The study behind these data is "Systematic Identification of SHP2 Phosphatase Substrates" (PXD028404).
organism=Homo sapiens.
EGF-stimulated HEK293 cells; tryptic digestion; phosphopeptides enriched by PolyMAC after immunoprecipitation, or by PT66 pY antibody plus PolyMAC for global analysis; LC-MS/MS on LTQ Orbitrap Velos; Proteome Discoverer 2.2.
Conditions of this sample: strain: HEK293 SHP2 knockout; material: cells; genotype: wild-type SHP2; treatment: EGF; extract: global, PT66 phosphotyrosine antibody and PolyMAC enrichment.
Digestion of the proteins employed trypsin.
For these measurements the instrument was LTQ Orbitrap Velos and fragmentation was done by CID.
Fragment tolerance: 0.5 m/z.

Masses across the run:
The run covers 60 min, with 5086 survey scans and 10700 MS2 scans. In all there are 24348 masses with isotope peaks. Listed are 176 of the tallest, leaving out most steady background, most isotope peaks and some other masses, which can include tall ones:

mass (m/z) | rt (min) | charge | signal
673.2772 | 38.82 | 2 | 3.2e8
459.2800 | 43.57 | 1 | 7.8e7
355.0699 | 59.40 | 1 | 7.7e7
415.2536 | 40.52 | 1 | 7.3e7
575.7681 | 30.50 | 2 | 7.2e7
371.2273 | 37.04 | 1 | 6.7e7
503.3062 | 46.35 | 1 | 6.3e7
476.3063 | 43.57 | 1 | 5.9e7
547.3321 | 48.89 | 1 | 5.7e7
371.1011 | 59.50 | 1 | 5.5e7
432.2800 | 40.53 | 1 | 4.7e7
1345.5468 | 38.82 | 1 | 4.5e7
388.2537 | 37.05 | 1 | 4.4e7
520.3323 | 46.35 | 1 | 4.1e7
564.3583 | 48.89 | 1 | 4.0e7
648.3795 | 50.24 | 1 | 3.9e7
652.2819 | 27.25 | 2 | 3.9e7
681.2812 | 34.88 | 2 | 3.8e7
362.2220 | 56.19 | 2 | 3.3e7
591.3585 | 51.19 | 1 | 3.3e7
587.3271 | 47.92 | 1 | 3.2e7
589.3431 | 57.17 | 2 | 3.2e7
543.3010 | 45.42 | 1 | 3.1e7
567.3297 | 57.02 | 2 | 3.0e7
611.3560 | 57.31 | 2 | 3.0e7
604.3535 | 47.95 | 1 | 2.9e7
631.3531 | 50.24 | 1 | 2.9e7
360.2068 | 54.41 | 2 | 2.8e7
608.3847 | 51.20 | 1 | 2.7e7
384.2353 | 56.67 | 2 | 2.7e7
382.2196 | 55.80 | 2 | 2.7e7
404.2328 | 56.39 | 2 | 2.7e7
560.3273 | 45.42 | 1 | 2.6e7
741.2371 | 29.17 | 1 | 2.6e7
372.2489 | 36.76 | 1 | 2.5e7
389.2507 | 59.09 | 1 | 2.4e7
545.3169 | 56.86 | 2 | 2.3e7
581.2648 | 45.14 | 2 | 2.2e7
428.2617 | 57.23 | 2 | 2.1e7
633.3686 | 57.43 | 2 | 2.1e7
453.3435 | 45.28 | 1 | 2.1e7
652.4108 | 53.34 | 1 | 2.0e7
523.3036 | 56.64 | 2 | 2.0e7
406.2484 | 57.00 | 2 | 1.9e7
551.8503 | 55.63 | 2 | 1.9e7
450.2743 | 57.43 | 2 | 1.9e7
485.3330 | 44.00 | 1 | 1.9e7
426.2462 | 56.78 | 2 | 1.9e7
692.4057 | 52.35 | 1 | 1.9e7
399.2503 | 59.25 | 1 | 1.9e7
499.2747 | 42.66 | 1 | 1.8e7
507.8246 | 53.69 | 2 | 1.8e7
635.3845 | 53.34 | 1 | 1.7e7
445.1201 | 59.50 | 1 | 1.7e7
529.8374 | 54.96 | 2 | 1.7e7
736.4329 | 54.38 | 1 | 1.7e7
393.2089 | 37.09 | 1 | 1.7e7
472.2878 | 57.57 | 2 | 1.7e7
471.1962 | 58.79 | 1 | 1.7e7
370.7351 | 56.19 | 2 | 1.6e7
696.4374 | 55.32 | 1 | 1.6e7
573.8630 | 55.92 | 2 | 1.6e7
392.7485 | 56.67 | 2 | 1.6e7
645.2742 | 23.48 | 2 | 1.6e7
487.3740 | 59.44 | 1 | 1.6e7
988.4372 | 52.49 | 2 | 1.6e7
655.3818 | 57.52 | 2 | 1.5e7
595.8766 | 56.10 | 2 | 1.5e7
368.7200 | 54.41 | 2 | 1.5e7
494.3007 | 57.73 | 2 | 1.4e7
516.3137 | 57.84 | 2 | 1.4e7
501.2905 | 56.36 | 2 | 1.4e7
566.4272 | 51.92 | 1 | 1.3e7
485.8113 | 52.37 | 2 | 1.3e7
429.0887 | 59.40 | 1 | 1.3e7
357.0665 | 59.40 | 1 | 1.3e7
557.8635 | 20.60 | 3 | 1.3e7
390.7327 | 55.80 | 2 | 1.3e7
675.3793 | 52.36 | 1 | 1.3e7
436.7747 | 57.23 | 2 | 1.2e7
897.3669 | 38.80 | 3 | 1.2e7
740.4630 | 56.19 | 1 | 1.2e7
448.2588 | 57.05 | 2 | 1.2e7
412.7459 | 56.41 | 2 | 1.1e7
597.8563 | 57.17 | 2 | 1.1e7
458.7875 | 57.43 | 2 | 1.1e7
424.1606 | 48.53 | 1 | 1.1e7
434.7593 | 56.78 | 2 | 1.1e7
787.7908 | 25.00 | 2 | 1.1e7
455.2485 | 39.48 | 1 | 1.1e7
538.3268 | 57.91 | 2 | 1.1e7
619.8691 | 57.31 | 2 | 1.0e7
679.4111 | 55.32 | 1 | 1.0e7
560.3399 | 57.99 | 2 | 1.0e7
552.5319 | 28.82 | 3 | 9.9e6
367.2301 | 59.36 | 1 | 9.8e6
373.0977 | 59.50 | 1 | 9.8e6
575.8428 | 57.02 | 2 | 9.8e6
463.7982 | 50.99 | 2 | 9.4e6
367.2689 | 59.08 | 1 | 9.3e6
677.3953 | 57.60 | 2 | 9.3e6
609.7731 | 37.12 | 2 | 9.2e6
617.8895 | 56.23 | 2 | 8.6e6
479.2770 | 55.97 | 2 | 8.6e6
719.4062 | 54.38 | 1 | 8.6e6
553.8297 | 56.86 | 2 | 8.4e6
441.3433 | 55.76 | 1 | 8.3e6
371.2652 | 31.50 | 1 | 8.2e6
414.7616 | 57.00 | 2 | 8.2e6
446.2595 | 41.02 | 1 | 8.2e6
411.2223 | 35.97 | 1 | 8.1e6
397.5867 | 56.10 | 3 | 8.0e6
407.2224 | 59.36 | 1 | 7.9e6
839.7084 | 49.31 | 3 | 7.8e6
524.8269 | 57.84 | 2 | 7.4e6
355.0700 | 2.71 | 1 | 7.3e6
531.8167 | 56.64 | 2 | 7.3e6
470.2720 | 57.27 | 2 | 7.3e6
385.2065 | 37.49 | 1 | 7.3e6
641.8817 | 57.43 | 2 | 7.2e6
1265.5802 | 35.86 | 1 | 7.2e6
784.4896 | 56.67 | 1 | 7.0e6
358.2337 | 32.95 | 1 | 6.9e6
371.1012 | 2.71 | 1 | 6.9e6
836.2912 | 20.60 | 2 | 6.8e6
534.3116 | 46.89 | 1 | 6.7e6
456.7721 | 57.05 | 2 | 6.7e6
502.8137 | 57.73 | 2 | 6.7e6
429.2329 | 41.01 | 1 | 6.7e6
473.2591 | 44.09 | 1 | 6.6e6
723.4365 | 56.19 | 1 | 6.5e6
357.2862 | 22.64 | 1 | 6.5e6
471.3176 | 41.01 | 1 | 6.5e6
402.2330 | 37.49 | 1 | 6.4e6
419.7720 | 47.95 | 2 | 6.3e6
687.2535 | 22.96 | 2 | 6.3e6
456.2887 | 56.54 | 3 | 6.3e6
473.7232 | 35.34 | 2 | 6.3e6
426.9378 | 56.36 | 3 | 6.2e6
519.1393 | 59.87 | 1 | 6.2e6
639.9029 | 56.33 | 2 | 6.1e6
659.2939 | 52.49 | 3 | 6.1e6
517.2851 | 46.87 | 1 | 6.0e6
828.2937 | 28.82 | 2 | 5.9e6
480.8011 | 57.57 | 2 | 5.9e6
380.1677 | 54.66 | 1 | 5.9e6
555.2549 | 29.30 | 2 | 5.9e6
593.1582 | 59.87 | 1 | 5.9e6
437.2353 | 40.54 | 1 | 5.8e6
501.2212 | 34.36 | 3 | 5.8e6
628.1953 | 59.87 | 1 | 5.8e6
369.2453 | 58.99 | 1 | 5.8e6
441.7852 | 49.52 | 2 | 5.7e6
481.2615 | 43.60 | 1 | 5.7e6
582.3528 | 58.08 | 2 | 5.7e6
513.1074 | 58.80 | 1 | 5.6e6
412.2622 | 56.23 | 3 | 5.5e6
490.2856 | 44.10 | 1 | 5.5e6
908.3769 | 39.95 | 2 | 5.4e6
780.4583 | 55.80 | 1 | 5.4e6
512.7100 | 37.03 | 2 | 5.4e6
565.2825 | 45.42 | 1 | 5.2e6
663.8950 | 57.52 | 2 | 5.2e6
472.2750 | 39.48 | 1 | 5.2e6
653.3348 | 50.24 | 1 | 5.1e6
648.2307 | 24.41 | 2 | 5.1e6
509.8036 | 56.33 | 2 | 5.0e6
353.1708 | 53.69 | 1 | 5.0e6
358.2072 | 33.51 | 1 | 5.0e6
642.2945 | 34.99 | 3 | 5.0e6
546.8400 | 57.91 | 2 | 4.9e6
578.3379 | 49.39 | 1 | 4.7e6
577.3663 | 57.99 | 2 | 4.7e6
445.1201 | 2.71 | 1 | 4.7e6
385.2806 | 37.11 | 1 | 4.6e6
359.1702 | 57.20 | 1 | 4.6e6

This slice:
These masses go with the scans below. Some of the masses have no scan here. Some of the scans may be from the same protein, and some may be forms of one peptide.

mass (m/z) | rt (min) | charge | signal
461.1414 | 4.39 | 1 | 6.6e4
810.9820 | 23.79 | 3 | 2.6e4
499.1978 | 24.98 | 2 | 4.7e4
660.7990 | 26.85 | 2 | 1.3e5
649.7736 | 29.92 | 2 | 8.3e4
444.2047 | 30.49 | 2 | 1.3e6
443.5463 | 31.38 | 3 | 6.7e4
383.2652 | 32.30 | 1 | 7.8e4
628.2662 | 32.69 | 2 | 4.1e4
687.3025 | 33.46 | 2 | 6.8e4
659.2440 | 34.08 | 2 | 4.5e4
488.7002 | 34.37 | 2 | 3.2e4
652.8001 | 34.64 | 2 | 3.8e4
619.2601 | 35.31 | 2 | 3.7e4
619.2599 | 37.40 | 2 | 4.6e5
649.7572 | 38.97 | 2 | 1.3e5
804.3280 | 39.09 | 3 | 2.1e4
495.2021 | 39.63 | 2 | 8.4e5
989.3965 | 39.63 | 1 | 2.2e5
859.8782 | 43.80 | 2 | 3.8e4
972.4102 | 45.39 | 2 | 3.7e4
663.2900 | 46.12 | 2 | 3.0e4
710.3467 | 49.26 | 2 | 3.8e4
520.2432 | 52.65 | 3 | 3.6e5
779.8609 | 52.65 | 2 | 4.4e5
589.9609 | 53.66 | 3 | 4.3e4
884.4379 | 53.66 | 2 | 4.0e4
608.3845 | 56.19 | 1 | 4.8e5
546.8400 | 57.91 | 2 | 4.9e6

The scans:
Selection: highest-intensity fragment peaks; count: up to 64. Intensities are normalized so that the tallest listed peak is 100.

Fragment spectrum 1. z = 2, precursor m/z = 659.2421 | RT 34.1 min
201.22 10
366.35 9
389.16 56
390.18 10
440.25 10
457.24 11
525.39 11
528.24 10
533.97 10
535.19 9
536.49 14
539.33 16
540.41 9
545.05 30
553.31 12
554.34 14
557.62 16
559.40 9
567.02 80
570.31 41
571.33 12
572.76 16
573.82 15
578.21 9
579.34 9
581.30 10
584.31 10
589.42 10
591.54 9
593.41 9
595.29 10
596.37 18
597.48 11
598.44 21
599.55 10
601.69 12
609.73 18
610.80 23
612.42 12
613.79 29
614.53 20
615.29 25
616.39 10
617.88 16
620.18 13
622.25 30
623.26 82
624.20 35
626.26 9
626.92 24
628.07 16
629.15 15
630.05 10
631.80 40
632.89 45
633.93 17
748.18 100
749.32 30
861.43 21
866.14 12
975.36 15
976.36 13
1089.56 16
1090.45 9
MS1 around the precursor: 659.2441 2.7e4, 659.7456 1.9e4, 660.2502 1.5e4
Annotated peaks: 632.89 y3, 748.18 y4, 861.43 y5, 975.36 y6, 1089.56 y7, 545.05 y7++, 601.69 y8++, 457.24 b4, 570.31 b5, 440.25 b4-NH3, 553.31 b5-NH3, 201.22 a2, 571.33 b5 iso1, 633.93 y3 iso1, 749.32 y4 iso1, 1090.45 y7 iso1
Possible identities:
#1 DINNIDY(ph)Y(ph)K - secure, 99%
From: Fibroblast growth factor receptor 2 (FGFR2, P21802)

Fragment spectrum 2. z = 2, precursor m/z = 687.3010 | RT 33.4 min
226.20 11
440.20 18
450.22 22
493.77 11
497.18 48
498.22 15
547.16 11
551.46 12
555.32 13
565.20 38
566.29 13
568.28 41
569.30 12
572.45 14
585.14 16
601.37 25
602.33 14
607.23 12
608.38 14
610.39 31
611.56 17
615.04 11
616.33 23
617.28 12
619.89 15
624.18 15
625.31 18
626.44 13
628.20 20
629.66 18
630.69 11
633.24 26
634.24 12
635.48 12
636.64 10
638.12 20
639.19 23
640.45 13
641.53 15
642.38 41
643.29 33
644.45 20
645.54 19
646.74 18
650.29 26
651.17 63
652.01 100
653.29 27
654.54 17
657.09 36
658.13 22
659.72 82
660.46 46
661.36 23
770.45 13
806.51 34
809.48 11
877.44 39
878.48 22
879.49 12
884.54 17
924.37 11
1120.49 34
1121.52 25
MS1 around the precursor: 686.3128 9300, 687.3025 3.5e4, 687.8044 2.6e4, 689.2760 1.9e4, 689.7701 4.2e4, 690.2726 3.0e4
Annotated peaks: 450.22 y4, 565.20 y5, 806.51 y7, 877.44 y8, 1120.49 y9, 610.39 y10++, 497.18 b4, 568.28 b5, 809.48 b7, 924.37 b8, 226.20 a3, 653.29 a6, 498.22 b4 iso1, 566.29 y5 iso1, 569.30 b5 iso1, 878.48 y8 iso1, 1121.52 y9 iso1
Possible identities:
#1 GPVY(ph)ALQDSTDK - secure, 99%
From: Netrin receptor UNC5B (UNC5B, Q8IZJ1)

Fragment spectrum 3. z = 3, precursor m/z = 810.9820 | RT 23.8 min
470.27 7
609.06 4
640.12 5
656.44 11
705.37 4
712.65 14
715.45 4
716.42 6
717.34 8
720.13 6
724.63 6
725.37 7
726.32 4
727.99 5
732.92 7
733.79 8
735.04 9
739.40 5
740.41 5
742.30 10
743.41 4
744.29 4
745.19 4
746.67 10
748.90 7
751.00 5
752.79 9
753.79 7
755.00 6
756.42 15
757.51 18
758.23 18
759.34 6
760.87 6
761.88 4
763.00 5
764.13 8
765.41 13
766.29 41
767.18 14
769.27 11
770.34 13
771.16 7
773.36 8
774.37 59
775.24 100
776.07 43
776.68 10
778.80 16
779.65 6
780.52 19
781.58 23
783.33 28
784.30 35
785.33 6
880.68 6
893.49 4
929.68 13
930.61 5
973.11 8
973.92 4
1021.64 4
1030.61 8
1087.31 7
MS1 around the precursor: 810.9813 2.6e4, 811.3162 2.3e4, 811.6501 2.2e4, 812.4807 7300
Annotated peaks: 929.68 y15++, 973.11 y16++, 1030.61 y17++, 773.36 y20+++, 705.37 b13++, 739.40 y12-H3PO4++, 656.44 b13-H3PO4++
Possible identities:
#1 NGSLDSPGKQDT(ph)EEDEEEDEK - uncertain, 40%
#2 NGSLDS(ph)PGKQDTEEDEEEDEK - outside chance, 30%
From: Nuclear migration protein nudC (NUDC, Q9Y266), if the peptide is right

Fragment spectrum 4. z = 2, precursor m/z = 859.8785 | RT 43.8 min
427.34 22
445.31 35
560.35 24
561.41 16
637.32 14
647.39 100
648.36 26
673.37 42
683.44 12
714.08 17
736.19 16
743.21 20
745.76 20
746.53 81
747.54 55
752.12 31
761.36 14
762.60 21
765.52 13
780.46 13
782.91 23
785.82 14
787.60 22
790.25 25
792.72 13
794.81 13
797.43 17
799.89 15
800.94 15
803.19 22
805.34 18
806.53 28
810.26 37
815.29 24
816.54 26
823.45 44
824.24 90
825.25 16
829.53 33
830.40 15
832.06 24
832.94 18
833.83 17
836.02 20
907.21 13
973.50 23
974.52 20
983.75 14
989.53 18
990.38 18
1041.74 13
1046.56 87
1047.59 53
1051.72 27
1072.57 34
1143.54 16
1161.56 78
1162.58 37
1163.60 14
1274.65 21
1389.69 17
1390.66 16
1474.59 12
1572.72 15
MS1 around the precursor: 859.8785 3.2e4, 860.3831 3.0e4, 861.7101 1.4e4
Annotated peaks: 560.35 y5, 647.39 y6, 746.53 y7, 989.53 y8, 1046.56 y9, 1161.56 y10, 1274.65 y11, 1389.69 y12, 752.12 y13++, 445.31 b4, 673.37 b6, 973.50 b8, 1072.57 b9, 1572.72 b14, 1143.54 y10-H2O, 427.34 b4-H2O, 648.36 y6 iso1, 1047.59 y9 iso1, 1162.58 y10 iso1, 1390.66 y12 iso1
Possible identities:
#1 TDLDLDGY(ph)VSGQEVK - secure, 99%
From: Epidermal growth factor receptor substrate 15-like 1 (EPS15L1, Q9UBC2)

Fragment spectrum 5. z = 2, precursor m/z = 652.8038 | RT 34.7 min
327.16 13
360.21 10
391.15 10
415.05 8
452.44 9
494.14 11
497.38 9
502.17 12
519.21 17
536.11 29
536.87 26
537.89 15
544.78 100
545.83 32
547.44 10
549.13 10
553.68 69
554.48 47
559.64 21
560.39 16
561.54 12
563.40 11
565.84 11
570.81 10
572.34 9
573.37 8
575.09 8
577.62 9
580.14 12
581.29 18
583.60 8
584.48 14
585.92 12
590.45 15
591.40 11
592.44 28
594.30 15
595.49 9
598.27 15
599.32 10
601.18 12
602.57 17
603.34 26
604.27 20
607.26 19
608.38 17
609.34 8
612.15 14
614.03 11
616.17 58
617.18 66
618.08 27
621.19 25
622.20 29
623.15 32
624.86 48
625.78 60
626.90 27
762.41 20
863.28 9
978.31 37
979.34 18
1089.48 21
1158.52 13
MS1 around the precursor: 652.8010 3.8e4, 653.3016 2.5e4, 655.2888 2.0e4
Annotated peaks: 391.15 y3, 519.21 y4, 762.41 y5, 863.28 y6, 978.31 y7, 553.68 y8++, 603.34 y9++, 327.16 b3, 1158.52 b9, 1089.48 y8-NH3, 979.34 y7 iso1
Possible identities:
#1 VVQDTY(ph)QIMK - probable, 95%
From: Hepatocyte growth factor-regulated tyrosine kinase substrate (HGS, O14964)

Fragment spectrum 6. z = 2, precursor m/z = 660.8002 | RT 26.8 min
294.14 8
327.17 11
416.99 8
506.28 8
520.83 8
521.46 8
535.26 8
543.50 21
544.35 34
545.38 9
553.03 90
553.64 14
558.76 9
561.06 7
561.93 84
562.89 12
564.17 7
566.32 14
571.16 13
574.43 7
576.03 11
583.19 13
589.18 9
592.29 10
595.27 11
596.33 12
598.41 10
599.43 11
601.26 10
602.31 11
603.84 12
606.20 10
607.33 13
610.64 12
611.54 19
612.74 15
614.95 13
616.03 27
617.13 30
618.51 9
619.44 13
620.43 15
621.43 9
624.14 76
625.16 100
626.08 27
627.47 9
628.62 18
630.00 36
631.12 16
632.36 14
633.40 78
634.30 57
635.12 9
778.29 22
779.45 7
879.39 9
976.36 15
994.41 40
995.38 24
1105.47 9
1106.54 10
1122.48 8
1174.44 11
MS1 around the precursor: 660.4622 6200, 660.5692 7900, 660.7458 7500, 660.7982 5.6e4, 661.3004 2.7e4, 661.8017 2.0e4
Against scan 5, this peptide measures about 15.99 Da heavier. Recurring here: scan 5's b3. Moved by the same mass: scan 5's b9 to 1174.44, y4 to 535.26, y5 to 778.29, y6 to 879.39, y7 to 994.41.
Annotated peaks: 294.14 y2, 535.26 y4, 778.29 y5, 879.39 y6, 994.41 y7, 1122.48 y8, 561.93 y8++, 611.54 y9++, 327.17 b3, 1174.44 b9, 976.36 y7-H2O, 1105.47 y8-NH3, 779.45 y5 iso1, 995.38 y7 iso1
Possible identities:
#1 VVQDTY(ph)QIM(ox)K - secure, 99%
From: Hepatocyte growth factor-regulated tyrosine kinase substrate (HGS, O14964)

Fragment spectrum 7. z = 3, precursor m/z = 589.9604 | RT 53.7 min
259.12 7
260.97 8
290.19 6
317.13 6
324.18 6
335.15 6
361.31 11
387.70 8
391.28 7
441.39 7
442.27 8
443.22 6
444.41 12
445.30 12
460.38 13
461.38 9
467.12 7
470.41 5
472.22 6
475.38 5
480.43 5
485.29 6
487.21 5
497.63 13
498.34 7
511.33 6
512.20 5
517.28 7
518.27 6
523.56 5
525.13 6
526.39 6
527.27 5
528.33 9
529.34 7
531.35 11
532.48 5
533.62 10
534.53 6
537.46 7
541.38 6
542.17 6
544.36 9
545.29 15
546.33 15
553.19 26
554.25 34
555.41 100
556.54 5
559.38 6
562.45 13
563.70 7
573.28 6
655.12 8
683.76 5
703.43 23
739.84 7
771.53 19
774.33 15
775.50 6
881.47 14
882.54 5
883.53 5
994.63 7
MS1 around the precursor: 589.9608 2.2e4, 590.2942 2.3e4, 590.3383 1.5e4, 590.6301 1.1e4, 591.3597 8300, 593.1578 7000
Annotated peaks: 290.19 y2, 460.38 y4, 703.43 y5, 774.33 y6, 444.41 y7++, 771.53 y14++, 470.41 b4, 881.47 b9, 994.63 b10, 533.62 b11++, 655.12 b12++, 775.50 y6 iso1, 882.54 b9 iso1
Possible identities:
#1 IINEPTAAAIAY(ph)GLDR - secure, 99%
From: Heat shock 70 kDa protein 1A (HSPA1A, P0DMV8) (or a close relative)

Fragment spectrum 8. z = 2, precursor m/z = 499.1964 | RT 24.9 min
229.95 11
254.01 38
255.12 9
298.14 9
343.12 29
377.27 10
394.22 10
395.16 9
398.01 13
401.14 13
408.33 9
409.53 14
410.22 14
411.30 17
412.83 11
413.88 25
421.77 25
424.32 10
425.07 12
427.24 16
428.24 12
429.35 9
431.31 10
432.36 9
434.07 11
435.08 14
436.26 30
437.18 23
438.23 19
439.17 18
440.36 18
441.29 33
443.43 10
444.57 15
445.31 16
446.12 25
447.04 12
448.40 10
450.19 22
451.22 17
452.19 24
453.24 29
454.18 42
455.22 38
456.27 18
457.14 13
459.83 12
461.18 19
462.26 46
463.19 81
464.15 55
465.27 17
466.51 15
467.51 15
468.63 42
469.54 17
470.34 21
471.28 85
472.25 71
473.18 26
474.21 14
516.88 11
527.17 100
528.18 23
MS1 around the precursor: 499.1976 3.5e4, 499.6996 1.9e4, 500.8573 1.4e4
Annotated peaks: 527.17 y4, 229.95 b2, 343.12 b3, 471.28 b4, 528.18 y4 iso1
Possible identities:
#1 DNIQPT(ph)TE - uncertain, 60%
#2 DNIQPTT(ph)E - outside chance, 25%
From: Thyroid hormone receptor-associated protein 3 (THRAP3, Q9Y2W1)

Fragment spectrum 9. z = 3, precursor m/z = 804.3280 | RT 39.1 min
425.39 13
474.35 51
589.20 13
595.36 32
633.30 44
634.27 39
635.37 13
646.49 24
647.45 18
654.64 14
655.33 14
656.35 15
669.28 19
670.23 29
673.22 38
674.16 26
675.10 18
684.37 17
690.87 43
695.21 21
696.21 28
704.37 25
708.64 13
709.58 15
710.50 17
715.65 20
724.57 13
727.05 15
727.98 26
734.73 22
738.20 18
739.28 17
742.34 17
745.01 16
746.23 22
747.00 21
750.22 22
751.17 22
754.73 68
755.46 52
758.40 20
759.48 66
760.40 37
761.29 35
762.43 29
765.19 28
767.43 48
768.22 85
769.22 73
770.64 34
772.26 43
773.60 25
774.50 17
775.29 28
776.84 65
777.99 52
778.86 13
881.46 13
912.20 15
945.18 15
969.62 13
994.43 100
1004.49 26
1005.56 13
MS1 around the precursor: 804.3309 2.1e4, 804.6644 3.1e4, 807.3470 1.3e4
Annotated peaks: 474.35 y4, 589.20 y5, 1004.49 y9, 425.39 b4, 704.37 b12++, 912.20 b16++, 969.62 b17++, 776.84 b14-H3PO4++, 1005.56 y9 iso1
Possible identities:
#1 LTPLPEDNS(ph)M(ox)NVDQDGDPSDR - uncertain, 50%
#2 LT(ph)PLPEDNSM(ox)NVDQDGDPSDR - uncertain, 40%
From: DNA-dependent protein kinase catalytic subunit (PRKDC, P78527)

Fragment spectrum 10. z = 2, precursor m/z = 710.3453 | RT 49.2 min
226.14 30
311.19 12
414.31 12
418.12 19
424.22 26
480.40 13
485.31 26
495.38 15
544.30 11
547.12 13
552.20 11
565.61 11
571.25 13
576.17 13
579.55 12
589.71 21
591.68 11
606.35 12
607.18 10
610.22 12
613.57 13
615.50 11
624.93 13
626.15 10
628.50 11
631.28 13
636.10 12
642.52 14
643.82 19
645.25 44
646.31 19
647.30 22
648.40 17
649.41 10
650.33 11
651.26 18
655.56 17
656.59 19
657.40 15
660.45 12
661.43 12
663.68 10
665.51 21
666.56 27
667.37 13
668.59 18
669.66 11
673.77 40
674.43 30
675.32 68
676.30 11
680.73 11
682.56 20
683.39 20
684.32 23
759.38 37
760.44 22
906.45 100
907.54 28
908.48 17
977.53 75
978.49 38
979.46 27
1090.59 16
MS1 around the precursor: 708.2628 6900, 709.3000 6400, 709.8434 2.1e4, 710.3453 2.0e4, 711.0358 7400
Annotated peaks: 418.12 y2, 645.25 y4, 759.38 y5, 906.45 y6, 977.53 y7, 1090.59 y8, 624.93 y10++, 660.45 b7, 311.19 b4-H2O, 424.22 b5-H2O, 495.38 b6-H2O, 414.31 a5, 646.31 y4 iso1, 760.44 y5 iso1, 907.54 y6 iso1, 978.49 y7 iso1
Possible identities:
#1 LGASLAFNNIY(ph)R as its M+1 isotope - secure, 99%
From: DNA-dependent protein kinase catalytic subunit (PRKDC, P78527)

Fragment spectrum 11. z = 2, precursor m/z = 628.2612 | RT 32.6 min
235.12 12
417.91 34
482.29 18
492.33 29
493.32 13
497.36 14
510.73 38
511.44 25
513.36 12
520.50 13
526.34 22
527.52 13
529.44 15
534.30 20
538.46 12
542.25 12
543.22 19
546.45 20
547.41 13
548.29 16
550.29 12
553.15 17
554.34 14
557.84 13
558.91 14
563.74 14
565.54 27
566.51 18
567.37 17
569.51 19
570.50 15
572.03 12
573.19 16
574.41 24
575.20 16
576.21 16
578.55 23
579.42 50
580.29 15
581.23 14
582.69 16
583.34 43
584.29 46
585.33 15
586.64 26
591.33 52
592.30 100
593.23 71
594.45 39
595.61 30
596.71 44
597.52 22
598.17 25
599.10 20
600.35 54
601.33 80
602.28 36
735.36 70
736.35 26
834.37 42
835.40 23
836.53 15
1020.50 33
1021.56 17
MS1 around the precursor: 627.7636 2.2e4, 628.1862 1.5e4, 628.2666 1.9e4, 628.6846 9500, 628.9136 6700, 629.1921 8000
Annotated peaks: 492.33 y4, 735.36 y5, 834.37 y6, 417.91 y6++, 482.29 y7++, 1020.50 y8, 510.73 y8++, 546.45 y9++, 235.12 b2, 736.35 y5 iso1, 835.40 y6 iso1, 1021.56 y8 iso1
Possible identities:
#1 YAGEVY(ph)GM(ox)IR as its M+1 isotope - favoured, 65%
From: Phosphatidylinositol 4-kinase alpha (PI4KA, P42356), if the peptide is right

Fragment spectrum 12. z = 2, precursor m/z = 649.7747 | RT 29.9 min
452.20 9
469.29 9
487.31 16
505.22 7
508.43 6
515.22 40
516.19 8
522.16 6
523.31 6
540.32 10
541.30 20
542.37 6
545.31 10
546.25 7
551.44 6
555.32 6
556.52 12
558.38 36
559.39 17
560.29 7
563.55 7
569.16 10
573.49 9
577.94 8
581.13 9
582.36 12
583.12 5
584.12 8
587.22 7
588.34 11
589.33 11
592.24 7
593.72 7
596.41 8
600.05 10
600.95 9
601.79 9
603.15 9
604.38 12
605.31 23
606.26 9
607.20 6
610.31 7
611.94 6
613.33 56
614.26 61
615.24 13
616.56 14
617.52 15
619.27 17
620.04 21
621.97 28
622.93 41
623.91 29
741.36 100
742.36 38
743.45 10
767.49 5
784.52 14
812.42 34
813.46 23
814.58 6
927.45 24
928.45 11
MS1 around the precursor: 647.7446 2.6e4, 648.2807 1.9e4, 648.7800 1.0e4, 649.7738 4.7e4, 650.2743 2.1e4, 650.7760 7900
Annotated peaks: 515.22 y3, 741.36 y5, 812.42 y6, 927.45 y7, 577.94 y9++, 487.31 b5, 558.38 b6, 784.52 b8, 469.29 b5-H2O, 540.32 b6-H2O, 541.30 b6-NH3, 767.49 b8-NH3, 516.19 y3 iso1, 542.37 b6-NH3 iso1, 559.39 b6 iso1, 742.36 y5 iso1, 813.46 y6 iso1, 928.45 y7 iso1
Possible identities:
#1 GSNLDAPEPY(ph)R - secure, 98%
From: DNA (cytosine-5)-methyltransferase 1 (DNMT1, P26358)

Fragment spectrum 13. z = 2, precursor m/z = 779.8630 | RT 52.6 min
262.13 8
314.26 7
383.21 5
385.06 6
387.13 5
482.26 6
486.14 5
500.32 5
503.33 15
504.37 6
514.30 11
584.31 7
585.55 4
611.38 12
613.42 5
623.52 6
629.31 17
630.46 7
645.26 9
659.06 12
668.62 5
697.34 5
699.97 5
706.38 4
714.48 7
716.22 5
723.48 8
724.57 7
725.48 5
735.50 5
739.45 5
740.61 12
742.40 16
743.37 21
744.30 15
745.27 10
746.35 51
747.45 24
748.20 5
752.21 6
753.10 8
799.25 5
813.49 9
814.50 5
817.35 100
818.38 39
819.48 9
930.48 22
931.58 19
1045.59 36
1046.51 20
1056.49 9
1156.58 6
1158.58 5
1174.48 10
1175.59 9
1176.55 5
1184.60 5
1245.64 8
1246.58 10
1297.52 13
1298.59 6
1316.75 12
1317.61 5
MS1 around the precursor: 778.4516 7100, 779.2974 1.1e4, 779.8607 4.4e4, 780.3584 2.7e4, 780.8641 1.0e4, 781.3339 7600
Annotated peaks: 262.13 y2, 503.33 y4, 746.35 y5, 817.35 y6, 930.48 y7, 1045.59 y8, 1174.48 y9, 1245.64 y10, 623.52 y10++, 1316.75 y11, 659.06 y11++, 723.48 y12++, 314.26 b3, 514.30 b5, 629.31 b6, 742.40 b7, 813.49 b8, 1056.49 b9, 1184.60 b10, 1297.52 b11, 611.38 b6-H2O, 504.37 y4 iso1, 630.46 b6 iso1, 747.45 y5 iso1, 814.50 b8 iso1, 818.38 y6 iso1, 1046.51 y8 iso1, 1175.59 y9 iso1, 1317.61 y11 iso1
Possible identities:
#1 LEAAEDIAY(ph)QLSR - secure, 99%
From: Prohibitin 1 (PHB1, P35232)

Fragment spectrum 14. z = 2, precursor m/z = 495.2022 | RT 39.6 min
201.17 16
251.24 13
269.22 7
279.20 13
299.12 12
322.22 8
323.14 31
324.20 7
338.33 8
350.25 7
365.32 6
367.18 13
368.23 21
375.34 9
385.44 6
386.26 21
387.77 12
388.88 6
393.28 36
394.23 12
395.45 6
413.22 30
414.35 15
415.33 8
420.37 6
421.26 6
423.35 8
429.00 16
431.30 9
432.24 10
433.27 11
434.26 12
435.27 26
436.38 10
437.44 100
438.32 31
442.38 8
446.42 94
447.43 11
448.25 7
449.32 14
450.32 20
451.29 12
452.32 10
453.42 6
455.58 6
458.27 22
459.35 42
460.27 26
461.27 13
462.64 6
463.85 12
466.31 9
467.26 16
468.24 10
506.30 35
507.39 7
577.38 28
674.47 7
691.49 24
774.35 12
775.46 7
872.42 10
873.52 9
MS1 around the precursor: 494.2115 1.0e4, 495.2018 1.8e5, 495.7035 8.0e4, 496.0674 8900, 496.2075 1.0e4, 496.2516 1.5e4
Annotated peaks: 299.12 y2, 413.22 y3, 279.20 b2, 393.28 b3, 506.30 b4, 577.38 b5, 691.49 b6, 872.42 b7, 201.17 y2-H3PO4, 386.26 y4-H3PO4, 466.31 y4-H2O, 467.26 y4-NH3, 674.47 b6-NH3, 774.35 b7-H3PO4, 251.24 a2, 365.32 a3, 446.42 precursor-H3PO4++, 394.23 b3 iso1, 507.39 b4 iso1, 775.46 b7-H3PO4 iso1
Possible identities:
#1 DYNIANT(ph)V - secure, 99%
From: E3 ubiquitin-protein ligase RNF13 (RNF13, O43567)

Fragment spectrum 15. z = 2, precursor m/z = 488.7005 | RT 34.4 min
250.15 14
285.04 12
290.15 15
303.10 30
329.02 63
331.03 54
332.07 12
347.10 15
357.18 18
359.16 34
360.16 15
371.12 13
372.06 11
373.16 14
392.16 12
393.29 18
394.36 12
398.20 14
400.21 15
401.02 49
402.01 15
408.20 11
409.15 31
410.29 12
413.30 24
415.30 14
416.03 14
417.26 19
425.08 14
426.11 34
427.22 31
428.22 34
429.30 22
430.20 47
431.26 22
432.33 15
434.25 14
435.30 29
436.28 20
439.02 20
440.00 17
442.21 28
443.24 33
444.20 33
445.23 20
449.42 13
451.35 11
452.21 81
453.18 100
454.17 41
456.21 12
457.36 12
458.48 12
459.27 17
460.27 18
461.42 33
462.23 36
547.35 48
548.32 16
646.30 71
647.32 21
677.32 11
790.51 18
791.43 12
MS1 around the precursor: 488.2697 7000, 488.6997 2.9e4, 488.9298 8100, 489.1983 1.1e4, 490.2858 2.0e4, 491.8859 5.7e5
Annotated peaks: 290.15 y2, 547.35 y4, 646.30 y5, 331.03 b2, 430.20 b3, 303.10 a2, 548.32 y4 iso1, 647.32 y5 iso1
Possible identities:
#1 SY(ph)VAWDR - favoured, 80%
From: DNA-dependent protein kinase catalytic subunit (PRKDC, P78527), if the peptide is right

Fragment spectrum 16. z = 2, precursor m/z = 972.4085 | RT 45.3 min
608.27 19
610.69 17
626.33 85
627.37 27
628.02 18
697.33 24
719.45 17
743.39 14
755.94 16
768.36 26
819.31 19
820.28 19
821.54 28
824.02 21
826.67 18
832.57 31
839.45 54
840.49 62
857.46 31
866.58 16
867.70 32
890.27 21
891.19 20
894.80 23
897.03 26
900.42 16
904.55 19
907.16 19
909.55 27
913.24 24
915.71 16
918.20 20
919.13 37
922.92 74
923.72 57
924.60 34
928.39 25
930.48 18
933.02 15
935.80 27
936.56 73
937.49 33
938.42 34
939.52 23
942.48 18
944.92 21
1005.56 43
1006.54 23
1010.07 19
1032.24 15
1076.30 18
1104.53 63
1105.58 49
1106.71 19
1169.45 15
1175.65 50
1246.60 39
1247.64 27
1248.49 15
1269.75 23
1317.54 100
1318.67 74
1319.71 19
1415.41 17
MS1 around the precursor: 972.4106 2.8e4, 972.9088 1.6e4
Annotated peaks: 697.33 y6, 768.36 y7, 839.45 y8, 938.42 y9, 1317.54 y13, 626.33 b5, 820.28 b7, 1005.56 b9, 1104.53 b10, 1175.65 b11, 1246.60 b12, 840.49 y9-H3PO4, 608.27 b5-H2O, 922.92 precursor-H3PO4++, 627.37 b5 iso1, 939.52 y9 iso1, 1006.54 b9 iso1, 1105.58 b10 iso1, 1247.64 b12 iso1, 1318.67 y13 iso1
Possible identities:
#1 YFEADPPGQVAAS(ph)PDPTT as its M+1 isotope - favoured, 70%
From: 5-hydroxymethyl-dUMP N-hydrolase (DNPH1, O43598), if the peptide is right

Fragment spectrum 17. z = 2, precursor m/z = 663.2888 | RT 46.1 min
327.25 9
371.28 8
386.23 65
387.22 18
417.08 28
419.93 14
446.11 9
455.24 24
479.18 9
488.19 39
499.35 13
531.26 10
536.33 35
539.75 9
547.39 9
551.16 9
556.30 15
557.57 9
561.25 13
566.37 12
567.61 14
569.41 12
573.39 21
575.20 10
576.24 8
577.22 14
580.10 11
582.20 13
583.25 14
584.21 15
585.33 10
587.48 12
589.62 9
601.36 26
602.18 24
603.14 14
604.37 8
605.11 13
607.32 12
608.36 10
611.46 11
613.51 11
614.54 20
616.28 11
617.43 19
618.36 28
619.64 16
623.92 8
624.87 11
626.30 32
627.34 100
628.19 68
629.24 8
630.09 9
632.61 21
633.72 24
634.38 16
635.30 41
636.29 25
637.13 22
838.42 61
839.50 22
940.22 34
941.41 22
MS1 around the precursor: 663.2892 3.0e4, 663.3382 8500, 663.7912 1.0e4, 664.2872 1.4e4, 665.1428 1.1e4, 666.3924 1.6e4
Annotated peaks: 386.23 y4, 499.35 y5, 556.30 y6, 627.34 y7, 838.42 y10, 455.24 y11++, 417.08 b2, 488.19 b3, 940.22 b9, 387.22 y4 iso1, 839.50 y10 iso1, 941.41 b9 iso1
Possible identities:
#1 (ac)-MY(ph)APGGAGLPGGR - secure, 99%
From: Transmembrane protein 127 (TMEM127, O75204)

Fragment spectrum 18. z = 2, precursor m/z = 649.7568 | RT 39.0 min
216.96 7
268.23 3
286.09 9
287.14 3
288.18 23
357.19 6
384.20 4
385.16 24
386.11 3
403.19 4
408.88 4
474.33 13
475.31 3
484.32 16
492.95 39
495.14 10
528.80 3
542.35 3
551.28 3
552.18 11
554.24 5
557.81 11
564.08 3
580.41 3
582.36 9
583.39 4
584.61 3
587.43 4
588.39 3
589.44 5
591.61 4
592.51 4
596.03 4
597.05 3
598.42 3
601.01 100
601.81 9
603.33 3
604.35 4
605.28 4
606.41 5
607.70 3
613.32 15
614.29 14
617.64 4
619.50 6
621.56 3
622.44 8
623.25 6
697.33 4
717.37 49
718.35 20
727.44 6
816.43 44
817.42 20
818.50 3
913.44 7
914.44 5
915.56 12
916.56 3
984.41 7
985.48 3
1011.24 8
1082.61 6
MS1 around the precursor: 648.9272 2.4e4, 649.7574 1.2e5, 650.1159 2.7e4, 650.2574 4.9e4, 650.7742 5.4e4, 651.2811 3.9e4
Annotated peaks: 288.18 y2, 403.19 y3, 474.33 y4, 717.37 y5, 816.43 y6, 915.56 y7, 1082.61 y8, 384.20 b3, 582.36 b5, 1011.24 b8, 984.41 y8-H3PO4, 492.95 y8-H3PO4++, 286.09 b3-H3PO4, 385.16 b4-H3PO4, 484.32 b5-H3PO4, 727.44 b6-H3PO4, 913.44 b8-H3PO4, 601.01 precursor-H3PO4++, 386.11 b4-H3PO4 iso1, 475.31 y4 iso1, 583.39 b5 iso1, 718.35 y5 iso1, 817.42 y6 iso1, 916.56 y7 iso1, 985.48 y8-H3PO4 iso1
Possible identities:
#1 SES(ph)VVY(ph)ADIR - secure, 98%
From: Myelin protein zero-like protein 1 (MPZL1, O95297)

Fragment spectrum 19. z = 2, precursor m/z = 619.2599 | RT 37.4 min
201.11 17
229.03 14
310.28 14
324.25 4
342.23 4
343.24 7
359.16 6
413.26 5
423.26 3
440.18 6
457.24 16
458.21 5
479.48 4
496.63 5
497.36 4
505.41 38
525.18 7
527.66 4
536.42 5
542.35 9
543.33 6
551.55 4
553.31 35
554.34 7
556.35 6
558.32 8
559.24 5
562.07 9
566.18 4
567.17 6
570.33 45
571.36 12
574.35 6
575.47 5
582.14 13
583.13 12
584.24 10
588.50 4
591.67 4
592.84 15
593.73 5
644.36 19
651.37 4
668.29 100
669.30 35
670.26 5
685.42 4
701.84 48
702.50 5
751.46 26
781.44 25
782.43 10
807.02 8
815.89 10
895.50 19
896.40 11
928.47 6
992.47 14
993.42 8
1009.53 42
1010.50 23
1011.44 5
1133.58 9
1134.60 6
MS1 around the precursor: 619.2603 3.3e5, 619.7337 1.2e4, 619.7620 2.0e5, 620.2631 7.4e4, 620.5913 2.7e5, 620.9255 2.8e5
Relative to scan 1, this peptide measures about 79.96 Da lighter. Shared peaks include that scan's b4 and b5. Shifted by that mass: that scan's y3 to 553.31, y4 to 668.29, y5 to 781.44, y6 to 895.50, y7 to 1009.53.
Annotated peaks: 310.28 y2, 553.31 y3, 668.29 y4, 781.44 y5, 895.50 y6, 1009.53 y7, 505.41 y7++, 562.07 y8++, 343.24 b3, 457.24 b4, 570.33 b5, 685.42 b6, 928.47 b7, 651.37 y4-NH3, 992.47 y7-NH3, 440.18 b4-NH3, 201.11 a2, 542.35 a5, 458.21 b4 iso1, 554.34 y3 iso1, 571.36 b5 iso1, 669.30 y4 iso1, 782.43 y5 iso1, 896.40 y6 iso1, 993.42 y7-NH3 iso1, 1010.50 y7 iso1
Possible identities:
#1 DINNIDY(ph)YK - secure, 98%
From: Fibroblast growth factor receptor 2 (FGFR2, P21802)

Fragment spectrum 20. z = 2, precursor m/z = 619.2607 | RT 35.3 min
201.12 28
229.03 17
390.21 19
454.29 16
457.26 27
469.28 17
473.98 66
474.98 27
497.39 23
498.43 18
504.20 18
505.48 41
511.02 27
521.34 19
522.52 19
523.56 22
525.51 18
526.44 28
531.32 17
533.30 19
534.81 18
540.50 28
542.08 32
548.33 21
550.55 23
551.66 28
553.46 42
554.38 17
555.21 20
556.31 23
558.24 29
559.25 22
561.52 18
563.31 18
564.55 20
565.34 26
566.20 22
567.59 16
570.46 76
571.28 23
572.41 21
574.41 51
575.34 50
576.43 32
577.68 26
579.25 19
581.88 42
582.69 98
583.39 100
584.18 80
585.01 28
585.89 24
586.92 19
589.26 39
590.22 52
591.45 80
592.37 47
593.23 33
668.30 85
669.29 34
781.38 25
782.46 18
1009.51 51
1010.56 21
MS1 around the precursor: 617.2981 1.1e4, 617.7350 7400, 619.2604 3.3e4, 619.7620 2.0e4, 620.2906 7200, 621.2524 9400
Same precursor as scan 19, but 2 min earlier. A modification may sit on another residue here, which would move the fragments between the two sites. The peaks in common include that scan's b4, b5, y3, y4, y5, y7 and y7++.
Annotated peaks: 390.21 y2, 553.46 y3, 668.30 y4, 781.38 y5, 1009.51 y7, 505.48 y7++, 457.26 b4, 570.46 b5, 201.12 a2, 554.38 y3 iso1, 571.28 b5 iso1, 669.29 y4 iso1, 1010.56 y7 iso1
Possible identities:
#1 DINNIDYY(ph)K - uncertain, 55%
#2 DINNIDY(ph)YK - uncertain, 45%
From: Fibroblast growth factor receptor 2 (FGFR2, P21802)

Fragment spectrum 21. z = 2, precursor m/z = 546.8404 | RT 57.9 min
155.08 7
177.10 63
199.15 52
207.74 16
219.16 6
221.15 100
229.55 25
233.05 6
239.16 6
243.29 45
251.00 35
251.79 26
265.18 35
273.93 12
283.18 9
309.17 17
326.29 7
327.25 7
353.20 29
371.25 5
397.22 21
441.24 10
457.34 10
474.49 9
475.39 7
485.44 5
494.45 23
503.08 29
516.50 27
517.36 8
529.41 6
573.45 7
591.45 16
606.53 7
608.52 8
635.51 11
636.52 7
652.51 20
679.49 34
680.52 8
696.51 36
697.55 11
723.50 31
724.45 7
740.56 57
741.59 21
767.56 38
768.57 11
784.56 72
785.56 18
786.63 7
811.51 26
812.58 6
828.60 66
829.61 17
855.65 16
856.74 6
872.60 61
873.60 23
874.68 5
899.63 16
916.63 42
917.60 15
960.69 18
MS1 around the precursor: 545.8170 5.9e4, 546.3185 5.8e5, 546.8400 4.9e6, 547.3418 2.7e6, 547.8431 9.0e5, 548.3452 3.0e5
Annotated peaks: none
Possible identities: no confident match

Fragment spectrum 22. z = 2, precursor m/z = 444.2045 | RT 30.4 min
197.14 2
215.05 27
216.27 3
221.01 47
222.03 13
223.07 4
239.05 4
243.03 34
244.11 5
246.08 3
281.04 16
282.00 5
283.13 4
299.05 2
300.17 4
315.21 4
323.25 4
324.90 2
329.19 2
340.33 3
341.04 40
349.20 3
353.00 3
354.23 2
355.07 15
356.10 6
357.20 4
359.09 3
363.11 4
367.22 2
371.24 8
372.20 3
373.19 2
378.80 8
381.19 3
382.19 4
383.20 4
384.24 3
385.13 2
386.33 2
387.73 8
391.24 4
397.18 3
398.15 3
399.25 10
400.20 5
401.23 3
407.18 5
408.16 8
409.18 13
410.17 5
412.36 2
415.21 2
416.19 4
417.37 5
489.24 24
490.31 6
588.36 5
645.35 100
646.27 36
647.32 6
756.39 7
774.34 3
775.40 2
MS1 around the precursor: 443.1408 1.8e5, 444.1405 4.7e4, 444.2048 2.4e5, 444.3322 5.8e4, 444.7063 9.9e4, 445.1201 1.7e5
Annotated peaks: 489.24 y3, 588.36 y4, 645.35 y5, 774.34 y6, 387.73 y6++, 243.03 b2, 300.17 b3, 399.25 b4, 756.39 y6-H2O, 378.80 y6-H2O++, 381.19 b4-H2O, 215.05 a2, 371.24 a4, 490.31 y3 iso1, 646.27 y5 iso1, 775.40 y6 iso1
Possible identities:
#1 IEGVY(ph)AR - secure, 98%
From: Large ribosomal subunit protein eL33 (RPL35A, P18077)

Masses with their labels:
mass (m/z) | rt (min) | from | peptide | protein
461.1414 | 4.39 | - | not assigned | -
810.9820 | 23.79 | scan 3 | NGSLDSPGKQDT(ph)EEDEEEDEK (only a guess) | NUDC, if the peptide is right
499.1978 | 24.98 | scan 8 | DNIQPT(ph)TE (site uncertain) | THRAP3
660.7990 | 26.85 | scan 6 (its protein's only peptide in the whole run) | VVQDTY(ph)QIM(ox)K | HGS (rests on one peptide)
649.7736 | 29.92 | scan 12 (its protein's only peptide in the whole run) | GSNLDAPEPY(ph)R | DNMT1 (rests on one peptide)
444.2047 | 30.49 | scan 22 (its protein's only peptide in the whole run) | IEGVY(ph)AR | RPL35A (rests on one peptide)
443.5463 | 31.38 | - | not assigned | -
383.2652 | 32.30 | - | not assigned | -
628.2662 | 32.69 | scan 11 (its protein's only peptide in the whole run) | YAGEVY(ph)GM(ox)IR as its M+1 isotope (uncertain) | PI4KA, if the peptide is right (rests on one peptide)
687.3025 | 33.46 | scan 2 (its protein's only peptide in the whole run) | GPVY(ph)ALQDSTDK | UNC5B (rests on one peptide)
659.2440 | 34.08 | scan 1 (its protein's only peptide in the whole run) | DINNIDY(ph)Y(ph)K | FGFR2 (rests on one peptide)
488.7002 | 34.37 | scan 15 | SY(ph)VAWDR (uncertain) | PRKDC, if the peptide is right
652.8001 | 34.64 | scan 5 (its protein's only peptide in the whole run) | VVQDTY(ph)QIMK | HGS (rests on one peptide)
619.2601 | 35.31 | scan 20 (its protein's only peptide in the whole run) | DINNIDYY(ph)K (site uncertain) | FGFR2 (rests on one peptide)
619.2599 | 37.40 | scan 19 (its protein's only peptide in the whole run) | DINNIDY(ph)YK | FGFR2 (rests on one peptide)
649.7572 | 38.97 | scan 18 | SES(ph)VVY(ph)ADIR | MPZL1
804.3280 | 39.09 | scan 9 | LTPLPEDNS(ph)M(ox)NVDQDGDPSDR (site uncertain) | PRKDC
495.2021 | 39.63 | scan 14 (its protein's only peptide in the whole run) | DYNIANT(ph)V | RNF13 (rests on one peptide)
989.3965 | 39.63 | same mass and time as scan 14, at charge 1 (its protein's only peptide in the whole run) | DYNIANT(ph)V | RNF13 (rests on one peptide)
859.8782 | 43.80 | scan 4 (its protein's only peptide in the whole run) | TDLDLDGY(ph)VSGQEVK | EPS15L1 (rests on one peptide)
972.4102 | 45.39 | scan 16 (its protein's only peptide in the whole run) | YFEADPPGQVAAS(ph)PDPTT as its M+1 isotope (uncertain) | DNPH1, if the peptide is right (rests on one peptide)
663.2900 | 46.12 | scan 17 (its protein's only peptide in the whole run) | (ac)-MY(ph)APGGAGLPGGR | TMEM127 (rests on one peptide)
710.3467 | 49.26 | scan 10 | LGASLAFNNIY(ph)R as its M+1 isotope | PRKDC
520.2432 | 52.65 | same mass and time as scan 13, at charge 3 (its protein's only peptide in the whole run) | LEAAEDIAY(ph)QLSR | PHB1 (rests on one peptide)
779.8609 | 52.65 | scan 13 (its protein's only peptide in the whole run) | LEAAEDIAY(ph)QLSR | PHB1 (rests on one peptide)
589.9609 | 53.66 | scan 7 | IINEPTAAAIAY(ph)GLDR | HSPA1A (or a close relative)
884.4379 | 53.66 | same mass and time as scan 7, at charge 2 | IINEPTAAAIAY(ph)GLDR | HSPA1A (or a close relative)
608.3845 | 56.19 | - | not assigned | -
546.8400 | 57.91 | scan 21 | likely an ethoxylated polymer, one of a series 44.026 Da apart in neutral mass | -

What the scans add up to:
- Scans 9 and 10: 2 peptides of DNA-dependent protein kinase catalytic subunit (PRKDC, P78527). These scans cover residues 1076-1087 and 3197-3217 of its 4128 residues. Scan 15 may belong here too.